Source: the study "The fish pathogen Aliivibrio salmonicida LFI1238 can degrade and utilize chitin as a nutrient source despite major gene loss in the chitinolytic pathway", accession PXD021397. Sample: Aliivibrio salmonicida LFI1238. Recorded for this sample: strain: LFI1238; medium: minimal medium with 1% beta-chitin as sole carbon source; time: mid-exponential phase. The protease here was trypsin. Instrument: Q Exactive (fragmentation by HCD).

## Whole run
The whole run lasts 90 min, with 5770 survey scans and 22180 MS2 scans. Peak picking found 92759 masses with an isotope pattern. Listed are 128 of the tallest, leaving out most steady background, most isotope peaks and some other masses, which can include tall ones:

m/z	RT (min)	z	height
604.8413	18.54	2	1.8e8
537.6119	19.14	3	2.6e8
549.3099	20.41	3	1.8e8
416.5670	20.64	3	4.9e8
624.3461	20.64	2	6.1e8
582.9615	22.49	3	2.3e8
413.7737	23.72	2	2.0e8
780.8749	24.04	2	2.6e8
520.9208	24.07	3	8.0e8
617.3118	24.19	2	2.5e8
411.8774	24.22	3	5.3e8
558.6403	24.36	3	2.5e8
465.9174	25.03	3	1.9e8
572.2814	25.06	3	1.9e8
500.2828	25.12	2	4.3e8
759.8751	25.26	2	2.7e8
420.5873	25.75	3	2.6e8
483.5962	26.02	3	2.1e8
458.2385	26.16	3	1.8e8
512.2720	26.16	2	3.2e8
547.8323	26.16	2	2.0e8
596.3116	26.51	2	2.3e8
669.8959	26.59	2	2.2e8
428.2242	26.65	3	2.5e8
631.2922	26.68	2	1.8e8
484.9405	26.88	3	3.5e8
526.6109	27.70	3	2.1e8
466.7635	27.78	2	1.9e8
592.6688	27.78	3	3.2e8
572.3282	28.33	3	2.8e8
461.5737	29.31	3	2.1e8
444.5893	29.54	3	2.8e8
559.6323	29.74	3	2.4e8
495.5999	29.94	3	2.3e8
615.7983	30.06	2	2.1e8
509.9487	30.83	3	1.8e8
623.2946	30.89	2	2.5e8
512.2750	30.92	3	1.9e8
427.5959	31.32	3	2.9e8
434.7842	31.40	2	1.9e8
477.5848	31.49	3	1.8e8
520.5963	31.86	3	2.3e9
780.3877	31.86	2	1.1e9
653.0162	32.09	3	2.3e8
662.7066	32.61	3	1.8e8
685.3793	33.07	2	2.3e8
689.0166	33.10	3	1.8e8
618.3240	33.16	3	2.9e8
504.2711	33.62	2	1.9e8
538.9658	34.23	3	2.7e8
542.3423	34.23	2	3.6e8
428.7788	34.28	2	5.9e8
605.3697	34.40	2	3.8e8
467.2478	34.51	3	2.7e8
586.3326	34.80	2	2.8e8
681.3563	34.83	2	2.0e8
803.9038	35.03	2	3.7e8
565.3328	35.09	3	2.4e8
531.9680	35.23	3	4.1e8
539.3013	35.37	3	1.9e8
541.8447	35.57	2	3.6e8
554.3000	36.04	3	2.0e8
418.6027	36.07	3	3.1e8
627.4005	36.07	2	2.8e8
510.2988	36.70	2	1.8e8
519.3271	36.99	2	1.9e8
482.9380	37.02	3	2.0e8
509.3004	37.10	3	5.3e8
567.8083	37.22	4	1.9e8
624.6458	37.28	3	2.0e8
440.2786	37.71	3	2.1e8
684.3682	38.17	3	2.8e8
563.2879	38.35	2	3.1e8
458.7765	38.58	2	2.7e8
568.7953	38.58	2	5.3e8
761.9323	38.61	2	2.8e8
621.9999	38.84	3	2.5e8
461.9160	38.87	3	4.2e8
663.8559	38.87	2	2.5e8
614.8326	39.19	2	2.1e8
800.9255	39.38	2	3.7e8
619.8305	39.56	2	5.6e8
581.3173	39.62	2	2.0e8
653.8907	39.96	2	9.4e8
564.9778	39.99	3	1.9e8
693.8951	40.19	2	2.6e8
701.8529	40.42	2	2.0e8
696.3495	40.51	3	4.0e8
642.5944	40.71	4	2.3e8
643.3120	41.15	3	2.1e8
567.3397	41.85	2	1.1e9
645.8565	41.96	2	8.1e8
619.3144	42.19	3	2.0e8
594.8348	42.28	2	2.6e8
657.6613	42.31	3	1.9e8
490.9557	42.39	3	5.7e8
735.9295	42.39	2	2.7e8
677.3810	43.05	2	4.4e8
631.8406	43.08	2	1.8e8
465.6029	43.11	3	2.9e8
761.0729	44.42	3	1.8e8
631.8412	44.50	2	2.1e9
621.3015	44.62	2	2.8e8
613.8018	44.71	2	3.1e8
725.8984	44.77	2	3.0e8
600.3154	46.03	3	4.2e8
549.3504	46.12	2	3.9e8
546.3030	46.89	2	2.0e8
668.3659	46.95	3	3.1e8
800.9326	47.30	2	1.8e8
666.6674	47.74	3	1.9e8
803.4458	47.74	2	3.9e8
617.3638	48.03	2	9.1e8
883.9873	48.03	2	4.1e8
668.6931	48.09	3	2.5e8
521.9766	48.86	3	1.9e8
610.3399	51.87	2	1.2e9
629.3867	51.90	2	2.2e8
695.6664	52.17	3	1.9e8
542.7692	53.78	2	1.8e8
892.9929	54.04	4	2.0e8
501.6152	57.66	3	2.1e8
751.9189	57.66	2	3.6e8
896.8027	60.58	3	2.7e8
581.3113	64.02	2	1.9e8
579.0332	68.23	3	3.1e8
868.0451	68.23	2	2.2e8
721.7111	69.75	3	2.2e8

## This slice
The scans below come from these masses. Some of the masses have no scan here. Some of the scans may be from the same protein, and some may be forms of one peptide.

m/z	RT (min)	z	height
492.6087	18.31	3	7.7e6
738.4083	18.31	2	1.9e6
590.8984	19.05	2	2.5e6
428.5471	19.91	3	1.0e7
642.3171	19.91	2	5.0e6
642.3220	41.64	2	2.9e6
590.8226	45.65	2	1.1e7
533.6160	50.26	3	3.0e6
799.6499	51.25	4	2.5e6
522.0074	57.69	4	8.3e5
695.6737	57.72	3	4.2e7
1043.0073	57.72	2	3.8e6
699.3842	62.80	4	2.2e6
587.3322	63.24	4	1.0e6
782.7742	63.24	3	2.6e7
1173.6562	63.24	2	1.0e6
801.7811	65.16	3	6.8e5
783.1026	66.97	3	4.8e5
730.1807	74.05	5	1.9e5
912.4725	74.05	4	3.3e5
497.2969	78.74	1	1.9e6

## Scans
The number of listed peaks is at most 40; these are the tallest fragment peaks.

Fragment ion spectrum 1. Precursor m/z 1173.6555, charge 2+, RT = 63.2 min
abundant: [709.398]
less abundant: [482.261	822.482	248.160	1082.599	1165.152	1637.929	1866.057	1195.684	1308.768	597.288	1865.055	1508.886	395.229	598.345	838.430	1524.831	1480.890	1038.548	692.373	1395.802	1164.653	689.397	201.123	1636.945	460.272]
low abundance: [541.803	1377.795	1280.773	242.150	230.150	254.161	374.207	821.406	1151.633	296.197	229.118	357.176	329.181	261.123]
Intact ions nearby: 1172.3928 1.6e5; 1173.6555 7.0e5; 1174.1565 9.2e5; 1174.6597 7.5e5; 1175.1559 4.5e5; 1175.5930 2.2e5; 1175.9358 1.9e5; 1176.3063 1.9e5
Matched peaks:
y2 +TK	248.160
y3 +F	395.229
y4 +S	482.261
y5 +D	597.288
y7 +QL	838.430
y9 +SI	1038.548
y10 +L	1151.633
y13 +PYL	1524.831
y14 +I	1637.929
b2 +RP	254.161
b6	709.398
b7 +I	822.482
b9 +PY	1082.599
b10 +L	1195.684
b10(2+)	598.345
b11 +L	1308.768
b12 +S	1395.802
b13 +I	1508.886
b14 +Q	1636.945
b16 +LD	1865.055
y2-18	230.150
y7-17	821.406
b6-17	692.373
b12-18	1377.795
b12-18(2+)	689.397
a11	1280.773
a13	1480.890
prec-18(2+)	1164.653
prec-17(2+)	1165.152
int(LS)	201.123
int(LD)	229.118
int(IQ)	242.150
int(PY)	261.123
int(SIQ)	329.181
int(QLD)	357.176
int(IPY)	374.207
b16 M+1	1866.057
Candidates:
1. RPQVLDIPYLLSIQLDSFTK (confidence 99%)
Source protein: DNA-directed RNA polymerase subunit beta (rpoB, B6ENR3)

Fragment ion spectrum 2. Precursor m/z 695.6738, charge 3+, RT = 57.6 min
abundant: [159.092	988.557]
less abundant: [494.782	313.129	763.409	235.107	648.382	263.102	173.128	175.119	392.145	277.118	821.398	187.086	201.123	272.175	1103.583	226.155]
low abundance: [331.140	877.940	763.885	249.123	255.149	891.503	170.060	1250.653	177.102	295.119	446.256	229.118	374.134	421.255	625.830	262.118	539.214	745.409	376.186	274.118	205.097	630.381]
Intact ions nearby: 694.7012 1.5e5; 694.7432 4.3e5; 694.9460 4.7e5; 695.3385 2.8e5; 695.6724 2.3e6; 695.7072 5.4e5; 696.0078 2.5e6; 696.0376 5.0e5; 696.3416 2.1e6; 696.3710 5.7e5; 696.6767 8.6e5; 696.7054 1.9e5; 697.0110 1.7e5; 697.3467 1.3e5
Matched peaks:
y1 +R	175.119
y3 +FV	421.255
y5 +NL	648.382
y6 +D	763.409
y7 +K	891.503
y7(2+)	446.256
y8 +P	988.557
y8(2+)	494.782
y9 +D	1103.583
y10 +F	1250.653
y10(2+)	625.830
y12(2+) +FE	763.885
y13(2+) +D	821.398
y14(2+) +L	877.940
b3 +GSW	331.140
b3-18	313.129
int(LD-28)	201.123
int(PK)	226.155
int(LD)	229.118
int(DF-28)	235.107
int(FE-28)	249.123
int(DF)	263.102
int(SW)	274.118
int(FE)	277.118
int(DFE-18)	374.134
int(LDF)	376.186
int(DFE)	392.145
int(DFEF)	539.214
imm W	159.092
Candidates:
1. GSWLDFEFDPKDNLFVR (confidence 99%)
Source protein: DNA-directed RNA polymerase subunit beta (rpoB, B6ENR3)

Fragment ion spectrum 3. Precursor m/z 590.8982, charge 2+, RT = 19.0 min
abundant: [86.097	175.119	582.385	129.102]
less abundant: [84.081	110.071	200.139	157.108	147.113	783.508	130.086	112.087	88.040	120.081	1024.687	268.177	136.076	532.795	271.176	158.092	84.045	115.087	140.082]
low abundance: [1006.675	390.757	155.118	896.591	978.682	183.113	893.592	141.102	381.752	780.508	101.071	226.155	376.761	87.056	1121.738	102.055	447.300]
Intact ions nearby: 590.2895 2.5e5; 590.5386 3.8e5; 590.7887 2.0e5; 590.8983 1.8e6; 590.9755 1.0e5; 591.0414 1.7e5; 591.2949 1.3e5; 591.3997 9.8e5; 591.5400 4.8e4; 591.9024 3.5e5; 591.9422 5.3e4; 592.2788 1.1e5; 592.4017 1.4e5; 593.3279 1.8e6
Matched peaks:
y1 +R	175.119
y7	783.508
y8 +L	896.591
y9 +K	1024.687
b7	780.508
b7(2+)	390.757
b8 +I	893.592
b8(2+)	447.300
b9 +L	1006.675
y1-18	157.108
y1-17	158.092
y2-17	271.176
b2-17	268.177
b7-18(2+)	381.752
a9	978.682
prec-17(2+)	582.385
imm K-17	84.081
imm L/I	86.097
imm R-17	112.087
Candidates:
1. RKLPATIILR (confidence 99%)
Source protein: DNA-directed RNA polymerase subunit beta (rpoB, B6ENR3)

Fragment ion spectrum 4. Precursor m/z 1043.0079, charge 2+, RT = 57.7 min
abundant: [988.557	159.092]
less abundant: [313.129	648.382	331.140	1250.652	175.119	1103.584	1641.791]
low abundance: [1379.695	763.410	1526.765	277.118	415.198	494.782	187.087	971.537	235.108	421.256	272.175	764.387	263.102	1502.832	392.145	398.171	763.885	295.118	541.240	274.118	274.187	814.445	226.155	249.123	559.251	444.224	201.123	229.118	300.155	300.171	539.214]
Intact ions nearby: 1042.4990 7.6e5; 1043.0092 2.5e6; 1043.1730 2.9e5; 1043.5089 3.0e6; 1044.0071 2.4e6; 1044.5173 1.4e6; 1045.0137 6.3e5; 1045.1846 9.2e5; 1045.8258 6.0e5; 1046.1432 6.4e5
Same neutral mass as scan 2, at another charge and at about the same time. Shared peaks include that scan's y3, y5, y6, y8, y8(2+), y9, y10 and y12(2+).
Matched peaks:
y1 +R	175.119
y2 +V	274.187
y3 +F	421.256
y5 +NL	648.382
y6 +D	763.410
y8 +PK	988.557
y8(2+)	494.782
y9 +D	1103.584
y10 +F	1250.652
y11 +E	1379.695
y12 +F	1526.765
y12(2+)	763.885
y13 +D	1641.791
b3 +GSW	331.140
b4 +L	444.224
b5 +D	559.251
y8-17	971.537
b3-18	313.129
b5-18	541.240
int(LD-28)	201.123
int(PK)	226.155
int(LD)	229.118
int(DF-28)	235.108
int(FE-28)	249.123
int(DF)	263.102
int(WL-28)	272.175
int(SW)	274.118
int(FE)	277.118
int(WL)	300.171
int(DFE)	392.145
int(WLD)	415.198
int(DFEF)	539.214
imm W	159.092
y12(2+) M+1	764.387
Candidates:
1. GSWLDFEFDPKDNLFVR (confidence 99%)
Source protein: DNA-directed RNA polymerase subunit beta (rpoB, B6ENR3)

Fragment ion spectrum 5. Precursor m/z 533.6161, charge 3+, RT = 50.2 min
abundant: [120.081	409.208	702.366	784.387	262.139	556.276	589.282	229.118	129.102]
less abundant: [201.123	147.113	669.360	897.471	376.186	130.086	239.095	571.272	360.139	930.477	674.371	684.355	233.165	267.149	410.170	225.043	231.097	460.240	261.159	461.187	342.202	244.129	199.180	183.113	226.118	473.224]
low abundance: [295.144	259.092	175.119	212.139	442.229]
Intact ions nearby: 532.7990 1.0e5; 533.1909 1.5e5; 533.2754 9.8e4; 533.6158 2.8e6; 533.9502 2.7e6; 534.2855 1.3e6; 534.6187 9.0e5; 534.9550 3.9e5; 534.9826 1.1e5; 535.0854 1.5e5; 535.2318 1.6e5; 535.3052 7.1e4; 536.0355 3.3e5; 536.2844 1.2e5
Matched peaks:
y1 +K	147.113
y2 +D	262.139
y3 +F	409.208
y4 +F	556.276
y5 +L	669.360
y6 +D	784.387
y7 +L	897.471
b4	460.240
b5 +E	589.282
b5(2+)	295.144
b6 +I	702.366
b8 +LD	930.477
y1-18	129.102
y1-17	130.086
y2-18	244.129
b2-18	212.139
b4-18	442.229
b5-18	571.272
b6-18	684.355
a6	674.371
int(LD-28)	201.123
int(LD)	229.118
int(TE)	231.097
int(LF-28)	233.165
int(EE)	259.092
int(LF)	261.159
int(ILD)	342.202
int(TEE)	360.139
int(DLF)	376.186
int(FFD)	410.170
int(TTEE)	461.187
int(TEEI)	473.224
imm F	120.081
Candidates:
1. KTTEEILDLFFDK (confidence 99%)
Source protein: DNA-directed RNA polymerase subunit beta (rpoB, B6ENR3)

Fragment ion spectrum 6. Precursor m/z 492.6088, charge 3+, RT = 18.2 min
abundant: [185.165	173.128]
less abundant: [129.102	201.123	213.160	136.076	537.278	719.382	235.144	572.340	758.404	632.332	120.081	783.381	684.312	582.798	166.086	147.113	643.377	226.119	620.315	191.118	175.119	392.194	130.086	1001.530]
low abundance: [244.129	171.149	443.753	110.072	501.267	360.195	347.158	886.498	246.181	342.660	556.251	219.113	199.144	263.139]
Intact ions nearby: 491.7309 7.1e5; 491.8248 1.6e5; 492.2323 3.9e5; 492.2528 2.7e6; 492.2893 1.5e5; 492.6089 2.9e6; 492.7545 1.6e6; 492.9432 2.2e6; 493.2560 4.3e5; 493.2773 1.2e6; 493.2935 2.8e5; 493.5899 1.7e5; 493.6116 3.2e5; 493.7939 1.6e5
Matched peaks:
y1 +K	147.113
y2 +V	246.181
y6	572.340
y7 +A	643.377
y8 +D	758.404
y9 +K	886.498
y9(2+)	443.753
y11(2+) +YD	582.798
y12(2+) +V	632.332
b2 +LV	213.160
b9	1001.530
b9(2+)	501.267
y1-18	129.102
y1-17	130.086
a2	185.165
int(VV-28)	171.149
int(TV-28)	173.128
int(VV)	199.144
int(TV)	201.123
int(PAG)	226.119
int(VY-28)	235.144
int(DK)	244.129
int(VY)	263.139
imm Y	136.076
Candidates:
1. LVVYDKDAPAGTVK (confidence 99%)
Source protein: DNA-directed RNA polymerase subunit beta (rpoB, B6ENR3)

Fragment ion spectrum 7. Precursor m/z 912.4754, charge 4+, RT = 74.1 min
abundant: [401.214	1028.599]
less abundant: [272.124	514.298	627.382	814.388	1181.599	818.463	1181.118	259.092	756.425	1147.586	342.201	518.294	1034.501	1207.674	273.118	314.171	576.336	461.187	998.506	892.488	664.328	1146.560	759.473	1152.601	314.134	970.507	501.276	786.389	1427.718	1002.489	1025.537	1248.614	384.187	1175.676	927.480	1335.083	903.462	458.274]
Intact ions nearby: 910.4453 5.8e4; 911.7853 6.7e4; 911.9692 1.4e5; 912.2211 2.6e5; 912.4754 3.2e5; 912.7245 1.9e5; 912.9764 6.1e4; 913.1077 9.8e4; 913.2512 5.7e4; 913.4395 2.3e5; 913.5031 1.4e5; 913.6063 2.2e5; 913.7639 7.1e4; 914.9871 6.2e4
Matched peaks:
y3 +PER	401.214
y4 +L	514.298
y5 +L	627.382
y6 +E	756.425
y7 +M(+15.99)	903.462
y8 +M	1034.501
y9 +L	1147.586
b4	461.187
y3-17	384.187
y8-64	970.507
y12-64	1427.718
y19-17(2+)	1152.601
b3-18	314.134
int(ILD)	342.201
Candidates:
1. TTEEILDLFFDKVVFEVKDQTLMM(+15.99)ELLPER with an M+2 precursor (confidence 85%)
Source protein: DNA-directed RNA polymerase subunit beta (rpoB, B6ENR3)

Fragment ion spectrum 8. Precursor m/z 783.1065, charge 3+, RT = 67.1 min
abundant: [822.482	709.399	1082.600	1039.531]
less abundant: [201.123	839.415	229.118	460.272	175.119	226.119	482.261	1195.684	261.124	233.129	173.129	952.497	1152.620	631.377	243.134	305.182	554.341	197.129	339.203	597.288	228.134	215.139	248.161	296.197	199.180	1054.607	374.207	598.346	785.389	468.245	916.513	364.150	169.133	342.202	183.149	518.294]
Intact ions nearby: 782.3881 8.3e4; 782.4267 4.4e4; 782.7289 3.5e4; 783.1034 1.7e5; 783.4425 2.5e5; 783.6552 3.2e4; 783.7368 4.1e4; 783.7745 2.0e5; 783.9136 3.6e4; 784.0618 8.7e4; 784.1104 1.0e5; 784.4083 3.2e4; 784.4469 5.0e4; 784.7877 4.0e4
Relative to scan 1, this peptide measures about 1.00 Da heavier. Recurring here: scan 1's b6, b7, b9, b10, b10(2+), y2, y4 and y5. Shifted by that mass: that scan's y7 to 839.415, y9 to 1039.531, y10 to 1152.620.
Matched peaks:
y2 +TK	248.161
y4 +SF	482.261
y5 +D	597.288
y7 +Q(+0.98)L	839.415
y8 +I	952.497
y9 +S	1039.531
y10 +L	1152.620
b6	709.399
b7 +I	822.482
b8(2+) +P	460.272
b9 +Y	1082.600
b10 +L	1195.684
b10(2+)	598.346
a9	1054.607
int(LS-28)	173.129
int(LS)	201.123
int(IQ(+0.98)-28)	215.139
int(PQ)	226.119
int(QV)	228.134
int(LD)	229.118
int(PY-28)	233.129
int(IQ(+0.98))	243.134
int(PY)	261.124
int(LDI)	342.202
int(IPY)	374.207
Candidates:
1. RPQVLDIPYLLSIQ(+0.98)LDSFTK (confidence 90%)
Source protein: DNA-directed RNA polymerase subunit beta (rpoB, B6ENR3)

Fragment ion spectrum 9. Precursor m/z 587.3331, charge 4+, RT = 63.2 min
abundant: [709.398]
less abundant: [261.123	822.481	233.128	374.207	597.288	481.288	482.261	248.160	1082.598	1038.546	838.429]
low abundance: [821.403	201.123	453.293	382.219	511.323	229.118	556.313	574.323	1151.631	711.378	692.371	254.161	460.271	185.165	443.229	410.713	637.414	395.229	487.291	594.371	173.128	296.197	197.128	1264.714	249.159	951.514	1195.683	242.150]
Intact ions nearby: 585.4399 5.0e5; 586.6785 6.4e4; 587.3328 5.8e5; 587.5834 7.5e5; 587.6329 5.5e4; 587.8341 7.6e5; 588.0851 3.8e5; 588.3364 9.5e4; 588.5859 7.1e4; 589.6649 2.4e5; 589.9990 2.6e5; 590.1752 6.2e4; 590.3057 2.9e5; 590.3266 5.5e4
The same neutral mass as scan 1, at another charge and at about the same time. The peaks in common include that scan's b10, y2, y3, y4, y5, y7, y9 and y10.
Matched peaks:
y2 +TK	248.160
y3 +F	395.229
y4 +S	482.261
y5 +D	597.288
y7 +QL	838.429
y8 +I	951.514
y9 +S	1038.546
y10 +L	1151.631
y11 +L	1264.714
b2 +RP	254.161
b3 +Q	382.219
b4 +V	481.288
b5 +L	594.371
b6 +D	709.398
b7 +I	822.481
b8(2+) +P	460.271
b9 +Y	1082.598
b10 +L	1195.683
y7-17	821.403
y7-18(2+)	410.713
b6-17	692.371
a4	453.293
int(LS-28)	173.128
int(LS)	201.123
int(LD)	229.118
int(PY-28)	233.128
int(IQ)	242.150
int(PY)	261.123
int(IPY)	374.207
int(IPYL)	487.291
int(PYLLS)	574.323
Candidates:
1. RPQVLDIPYLLSIQLDSFTK (confidence 99%)
Source protein: DNA-directed RNA polymerase subunit beta (rpoB, B6ENR3)

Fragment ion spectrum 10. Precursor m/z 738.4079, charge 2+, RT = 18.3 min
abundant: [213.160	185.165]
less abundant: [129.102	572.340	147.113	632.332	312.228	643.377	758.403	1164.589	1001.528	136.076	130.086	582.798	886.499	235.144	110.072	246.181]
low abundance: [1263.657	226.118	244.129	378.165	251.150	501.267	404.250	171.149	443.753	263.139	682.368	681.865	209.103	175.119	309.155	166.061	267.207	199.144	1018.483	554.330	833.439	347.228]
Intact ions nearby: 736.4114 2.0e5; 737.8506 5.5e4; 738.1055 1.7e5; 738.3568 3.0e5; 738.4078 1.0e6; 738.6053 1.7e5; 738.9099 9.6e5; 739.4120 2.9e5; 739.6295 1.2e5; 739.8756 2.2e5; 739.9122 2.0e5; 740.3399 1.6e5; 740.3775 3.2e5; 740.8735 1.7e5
Same neutral mass as scan 6, in a different charge state and at about the same time. Recurring here: scan 6's y2, y6, y7, y8, y9, y9(2+), y11(2+) and y12(2+).
Matched peaks:
y1 +K	147.113
y2 +V	246.181
y3 +T	347.228
y4 +G	404.250
y6 +PA	572.340
y7 +A	643.377
y8 +D	758.403
y9 +K	886.499
y9(2+)	443.753
y11 +YD	1164.589
y11(2+)	582.798
y12 +V	1263.657
y12(2+)	632.332
y13(2+) +V	681.865
b2 +LV	213.160
b3 +V	312.228
b7	833.439
b9 +AP	1001.528
b9(2+)	501.267
y1-18	129.102
y1-17	130.086
y6-18	554.330
a2	185.165
int(VV-28)	171.149
int(VV)	199.144
int(PAG)	226.118
int(VY-28)	235.144
int(DK)	244.129
int(VY)	263.139
int(VYD)	378.165
imm Y	136.076
y13(2+) M+1	682.368
Candidates:
1. LVVYDKDAPAGTVK (confidence 99%)
Source protein: DNA-directed RNA polymerase subunit beta (rpoB, B6ENR3)

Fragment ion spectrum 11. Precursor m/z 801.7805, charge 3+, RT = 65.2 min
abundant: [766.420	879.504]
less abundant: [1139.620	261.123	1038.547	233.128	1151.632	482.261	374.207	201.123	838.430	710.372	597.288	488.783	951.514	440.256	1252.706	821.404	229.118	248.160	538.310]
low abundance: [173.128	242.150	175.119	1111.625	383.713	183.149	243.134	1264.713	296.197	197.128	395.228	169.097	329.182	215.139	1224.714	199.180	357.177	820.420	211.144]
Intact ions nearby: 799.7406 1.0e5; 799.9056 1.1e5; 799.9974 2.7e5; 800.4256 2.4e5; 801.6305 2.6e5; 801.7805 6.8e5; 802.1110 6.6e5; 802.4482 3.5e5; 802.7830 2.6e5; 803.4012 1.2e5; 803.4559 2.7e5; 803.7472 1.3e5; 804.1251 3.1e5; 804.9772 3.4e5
Against scan 9, this peptide measures about 57.02 Da heavier. The peaks in common include scan 9's y3, y4, y5, y7, y8, y9, y10 and y11. Moved by the same mass, divided by the ion's charge: that scan's b4 to 538.310, b6 to 766.420, b7 to 879.504, b8(2+) to 488.783, b9 to 1139.620.
Matched peaks:
y2 +TK	248.160
y3 +F	395.228
y4 +S	482.261
y5 +D	597.288
y6 +L	710.372
y7 +Q	838.430
y8 +I	951.514
y9 +S	1038.547
y10 +L	1151.632
y11 +L	1264.713
b4	538.310
b6 +LD	766.420
b6(2+)	383.713
b7 +I	879.504
b7(2+)	440.256
b8(2+) +P	488.783
b9 +Y	1139.620
b10 +L	1252.706
y7-18	820.420
y7-17	821.404
a9	1111.625
a10	1224.714
int(LS-28)	173.128
int(IP-28)	183.149
int(LS)	201.123
int(IP)	211.144
int(LD)	229.118
int(PY-28)	233.128
int(IQ)	242.150
int(PY)	261.123
int(SIQ)	329.182
int(QLD)	357.177
int(IPY)	374.207
Candidates:
1. (+57.02)-RPQVLDIPYLLSIQLDSFTK (confidence 60%)
Source protein: DNA-directed RNA polymerase subunit beta (rpoB, B6ENR3), if the peptide is right

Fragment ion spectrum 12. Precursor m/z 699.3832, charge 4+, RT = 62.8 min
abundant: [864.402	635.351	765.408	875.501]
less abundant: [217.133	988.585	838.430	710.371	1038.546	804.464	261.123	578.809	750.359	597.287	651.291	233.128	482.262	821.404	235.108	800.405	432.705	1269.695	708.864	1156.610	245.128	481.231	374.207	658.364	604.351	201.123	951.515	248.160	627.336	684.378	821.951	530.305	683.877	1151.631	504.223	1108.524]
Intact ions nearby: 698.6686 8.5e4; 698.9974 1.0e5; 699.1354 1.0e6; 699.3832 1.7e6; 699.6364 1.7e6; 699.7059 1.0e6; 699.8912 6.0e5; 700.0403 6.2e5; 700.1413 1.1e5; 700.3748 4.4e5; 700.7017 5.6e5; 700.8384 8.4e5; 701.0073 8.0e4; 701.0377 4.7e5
Matched peaks:
y2 +TK	248.160
y4 +SF	482.262
y5 +D	597.287
y6 +L	710.371
y7 +Q	838.430
y8 +I	951.515
y9 +S	1038.546
y10 +L	1151.631
b10	1156.610
b10(2+)	578.809
b11 +I	1269.695
b11(2+)	635.351
b12(2+) +P	683.877
b13(2+) +Y	765.408
b14(2+) +L	821.951
y7-17	821.404
a2	235.108
int(LS)	201.123
int(PY-28)	233.128
int(PY)	261.123
int(IPY)	374.207
b12(2+) M+1	684.378
Candidates:
1. DFGKRPQVLDIPYLLSIQLDSFTK with an M+1 precursor (confidence 99%)
Source protein: DNA-directed RNA polymerase subunit beta (rpoB, B6ENR3)

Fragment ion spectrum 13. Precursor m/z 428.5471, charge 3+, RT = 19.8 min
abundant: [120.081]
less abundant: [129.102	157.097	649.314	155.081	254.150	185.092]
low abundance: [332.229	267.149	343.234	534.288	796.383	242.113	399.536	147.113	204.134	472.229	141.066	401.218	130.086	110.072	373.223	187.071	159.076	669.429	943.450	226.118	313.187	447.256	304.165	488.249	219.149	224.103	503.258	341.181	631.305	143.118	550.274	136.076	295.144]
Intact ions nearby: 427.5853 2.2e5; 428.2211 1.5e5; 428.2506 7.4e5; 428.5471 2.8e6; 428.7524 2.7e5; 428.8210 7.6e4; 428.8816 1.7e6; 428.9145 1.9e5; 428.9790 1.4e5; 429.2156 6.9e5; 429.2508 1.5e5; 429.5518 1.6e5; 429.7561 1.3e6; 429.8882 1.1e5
Matched peaks:
y1 +K	147.113
y2 +G	204.134
y3 +K	332.229
y4 +D	447.256
y5 +S	534.288
y6 +D	649.314
y7 +F	796.383
y8 +F	943.450
y8(2+)	472.229
y10(2+) +GV	550.274
y11(3+) +P	399.536
b2 +SP	185.092
b3 +G	242.113
b4 +V	341.181
b5 +F	488.249
y1-18	129.102
y1-17	130.086
y6-18	631.305
b3-18	224.103
a2	157.097
a4	313.187
int(PG)	155.081
int(PGV)	254.150
int(FF-28)	267.149
int(FF)	295.144
int(GVF)	304.165
int(PGVF)	401.218
imm F	120.081
Candidates:
1. SPGVFFDSDKGK (confidence 99%)
Source protein: DNA-directed RNA polymerase subunit beta (rpoB, B6ENR3)

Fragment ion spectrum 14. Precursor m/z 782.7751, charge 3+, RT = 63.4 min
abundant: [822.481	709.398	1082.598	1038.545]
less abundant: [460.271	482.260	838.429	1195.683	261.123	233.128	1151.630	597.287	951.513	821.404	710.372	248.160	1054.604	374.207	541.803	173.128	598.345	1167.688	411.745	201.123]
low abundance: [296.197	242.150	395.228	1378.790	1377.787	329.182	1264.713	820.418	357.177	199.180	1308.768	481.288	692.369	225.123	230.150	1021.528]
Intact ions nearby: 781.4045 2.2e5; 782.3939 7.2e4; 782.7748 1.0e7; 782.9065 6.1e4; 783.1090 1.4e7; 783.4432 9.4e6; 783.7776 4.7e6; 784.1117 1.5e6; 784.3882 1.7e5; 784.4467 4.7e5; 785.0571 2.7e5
Same neutral mass as scan 9, in a different charge state and at about the same time. Shared peaks include that scan's y3, y4, y5, y7, y8, y9, y10 and y11.
Matched peaks:
y2 +TK	248.160
y3 +F	395.228
y4 +S	482.260
y5 +D	597.287
y6 +L	710.372
y7 +Q	838.429
y8 +I	951.513
y9 +S	1038.545
y10 +L	1151.630
y11 +L	1264.713
b4	481.288
b6 +LD	709.398
b7 +I	822.481
b7(2+)	411.745
b8(2+) +P	460.271
b9 +Y	1082.598
b9(2+)	541.803
b10 +L	1195.683
b10(2+)	598.345
b11 +L	1308.768
y2-18	230.150
y7-18	820.418
y7-17	821.404
y9-17	1021.528
b6-17	692.369
b12-18	1377.787
a9	1054.604
a10	1167.688
int(LS-28)	173.128
int(LS)	201.123
int(PY-28)	233.128
int(IQ)	242.150
int(PY)	261.123
int(SIQ)	329.182
int(QLD)	357.177
int(IPY)	374.207
b12-18 M+1	1378.790
Candidates:
1. RPQVLDIPYLLSIQLDSFTK (confidence 99%)
Source protein: DNA-directed RNA polymerase subunit beta (rpoB, B6ENR3)

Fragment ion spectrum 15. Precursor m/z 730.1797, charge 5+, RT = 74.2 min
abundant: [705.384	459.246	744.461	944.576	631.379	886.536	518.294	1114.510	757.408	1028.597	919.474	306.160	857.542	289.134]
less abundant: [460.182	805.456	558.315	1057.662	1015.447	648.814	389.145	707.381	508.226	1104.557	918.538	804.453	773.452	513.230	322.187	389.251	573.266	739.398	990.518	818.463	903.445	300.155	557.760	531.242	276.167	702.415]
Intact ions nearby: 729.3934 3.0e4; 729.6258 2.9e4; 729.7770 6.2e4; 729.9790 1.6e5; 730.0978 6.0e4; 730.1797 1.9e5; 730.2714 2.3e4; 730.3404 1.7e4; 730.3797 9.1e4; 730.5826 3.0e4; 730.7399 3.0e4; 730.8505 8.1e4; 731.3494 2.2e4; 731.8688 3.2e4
Matched peaks: none
Candidates: unidentified

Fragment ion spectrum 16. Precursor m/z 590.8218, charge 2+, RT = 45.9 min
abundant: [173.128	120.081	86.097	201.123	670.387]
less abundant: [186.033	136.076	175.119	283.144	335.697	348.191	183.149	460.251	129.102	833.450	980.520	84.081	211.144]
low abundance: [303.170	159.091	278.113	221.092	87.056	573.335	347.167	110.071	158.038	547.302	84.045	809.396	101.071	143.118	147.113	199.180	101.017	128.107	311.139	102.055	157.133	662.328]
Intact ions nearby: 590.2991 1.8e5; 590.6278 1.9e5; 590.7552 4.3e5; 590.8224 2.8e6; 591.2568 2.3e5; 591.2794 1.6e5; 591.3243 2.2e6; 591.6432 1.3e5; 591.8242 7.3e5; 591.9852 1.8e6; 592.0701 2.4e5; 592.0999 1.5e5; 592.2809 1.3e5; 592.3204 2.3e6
Matched peaks:
y1 +R	175.119
y3 +GD	347.167
y4 +L	460.251
y5 +I	573.335
y6 +P	670.387
y6(2+)	335.697
y7 +Y	833.450
y8 +F	980.520
y9(2+) +I	547.302
b2 +SI	201.123
b3 +F	348.191
a2	173.128
int(PI-28)	183.149
int(PI)	211.144
int(FY-28)	283.144
int(FY)	311.139
imm L/I	86.097
imm F	120.081
imm Y	136.076
Candidates:
1. SIFYPILGDR (confidence 99%)
Source protein: Transporter, BCCT family (VSAL_I0098, B6EP57)

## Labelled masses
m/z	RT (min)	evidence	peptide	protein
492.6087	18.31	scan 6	LVVYDKDAPAGTVK	rpoB
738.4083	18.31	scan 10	LVVYDKDAPAGTVK	rpoB
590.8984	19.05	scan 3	RKLPATIILR	rpoB
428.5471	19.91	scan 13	SPGVFFDSDKGK	rpoB
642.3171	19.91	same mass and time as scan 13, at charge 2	SPGVFFDSDKGK	rpoB
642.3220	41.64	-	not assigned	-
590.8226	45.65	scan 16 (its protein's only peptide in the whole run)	SIFYPILGDR	Transporter, BCCT family (B6EP57) (rests on one peptide)
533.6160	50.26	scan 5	KTTEEILDLFFDK	rpoB
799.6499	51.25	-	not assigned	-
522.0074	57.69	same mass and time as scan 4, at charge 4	GSWLDFEFDPKDNLFVR	rpoB
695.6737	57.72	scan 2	GSWLDFEFDPKDNLFVR	rpoB
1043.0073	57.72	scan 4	GSWLDFEFDPKDNLFVR	rpoB
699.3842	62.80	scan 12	DFGKRPQVLDIPYLLSIQLDSFTK with an M+1 precursor	rpoB
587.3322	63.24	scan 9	RPQVLDIPYLLSIQLDSFTK	rpoB
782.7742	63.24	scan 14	RPQVLDIPYLLSIQLDSFTK	rpoB
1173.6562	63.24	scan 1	RPQVLDIPYLLSIQLDSFTK	rpoB
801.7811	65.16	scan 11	(+57.02)-RPQVLDIPYLLSIQLDSFTK (uncertain)	rpoB, if the peptide is right
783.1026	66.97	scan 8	RPQVLDIPYLLSIQ(+0.98)LDSFTK	rpoB
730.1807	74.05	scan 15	not assigned	-
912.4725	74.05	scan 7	TTEEILDLFFDKVVFEVKDQTLMM(+15.99)ELLPER with an M+2 precursor	rpoB
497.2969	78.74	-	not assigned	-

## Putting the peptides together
- Scans 1, 2, 3, 4, 5, 6, 7, 8, 9, 10, 12, 13 and 14: 8 peptides of DNA-directed RNA polymerase subunit beta (rpoB, B6ENR3). These scans cover residues 14-37, 102-115, 152-163, 181-197, 202-211 and 215-245 of its 1342 residues. Scan 11 may belong here too.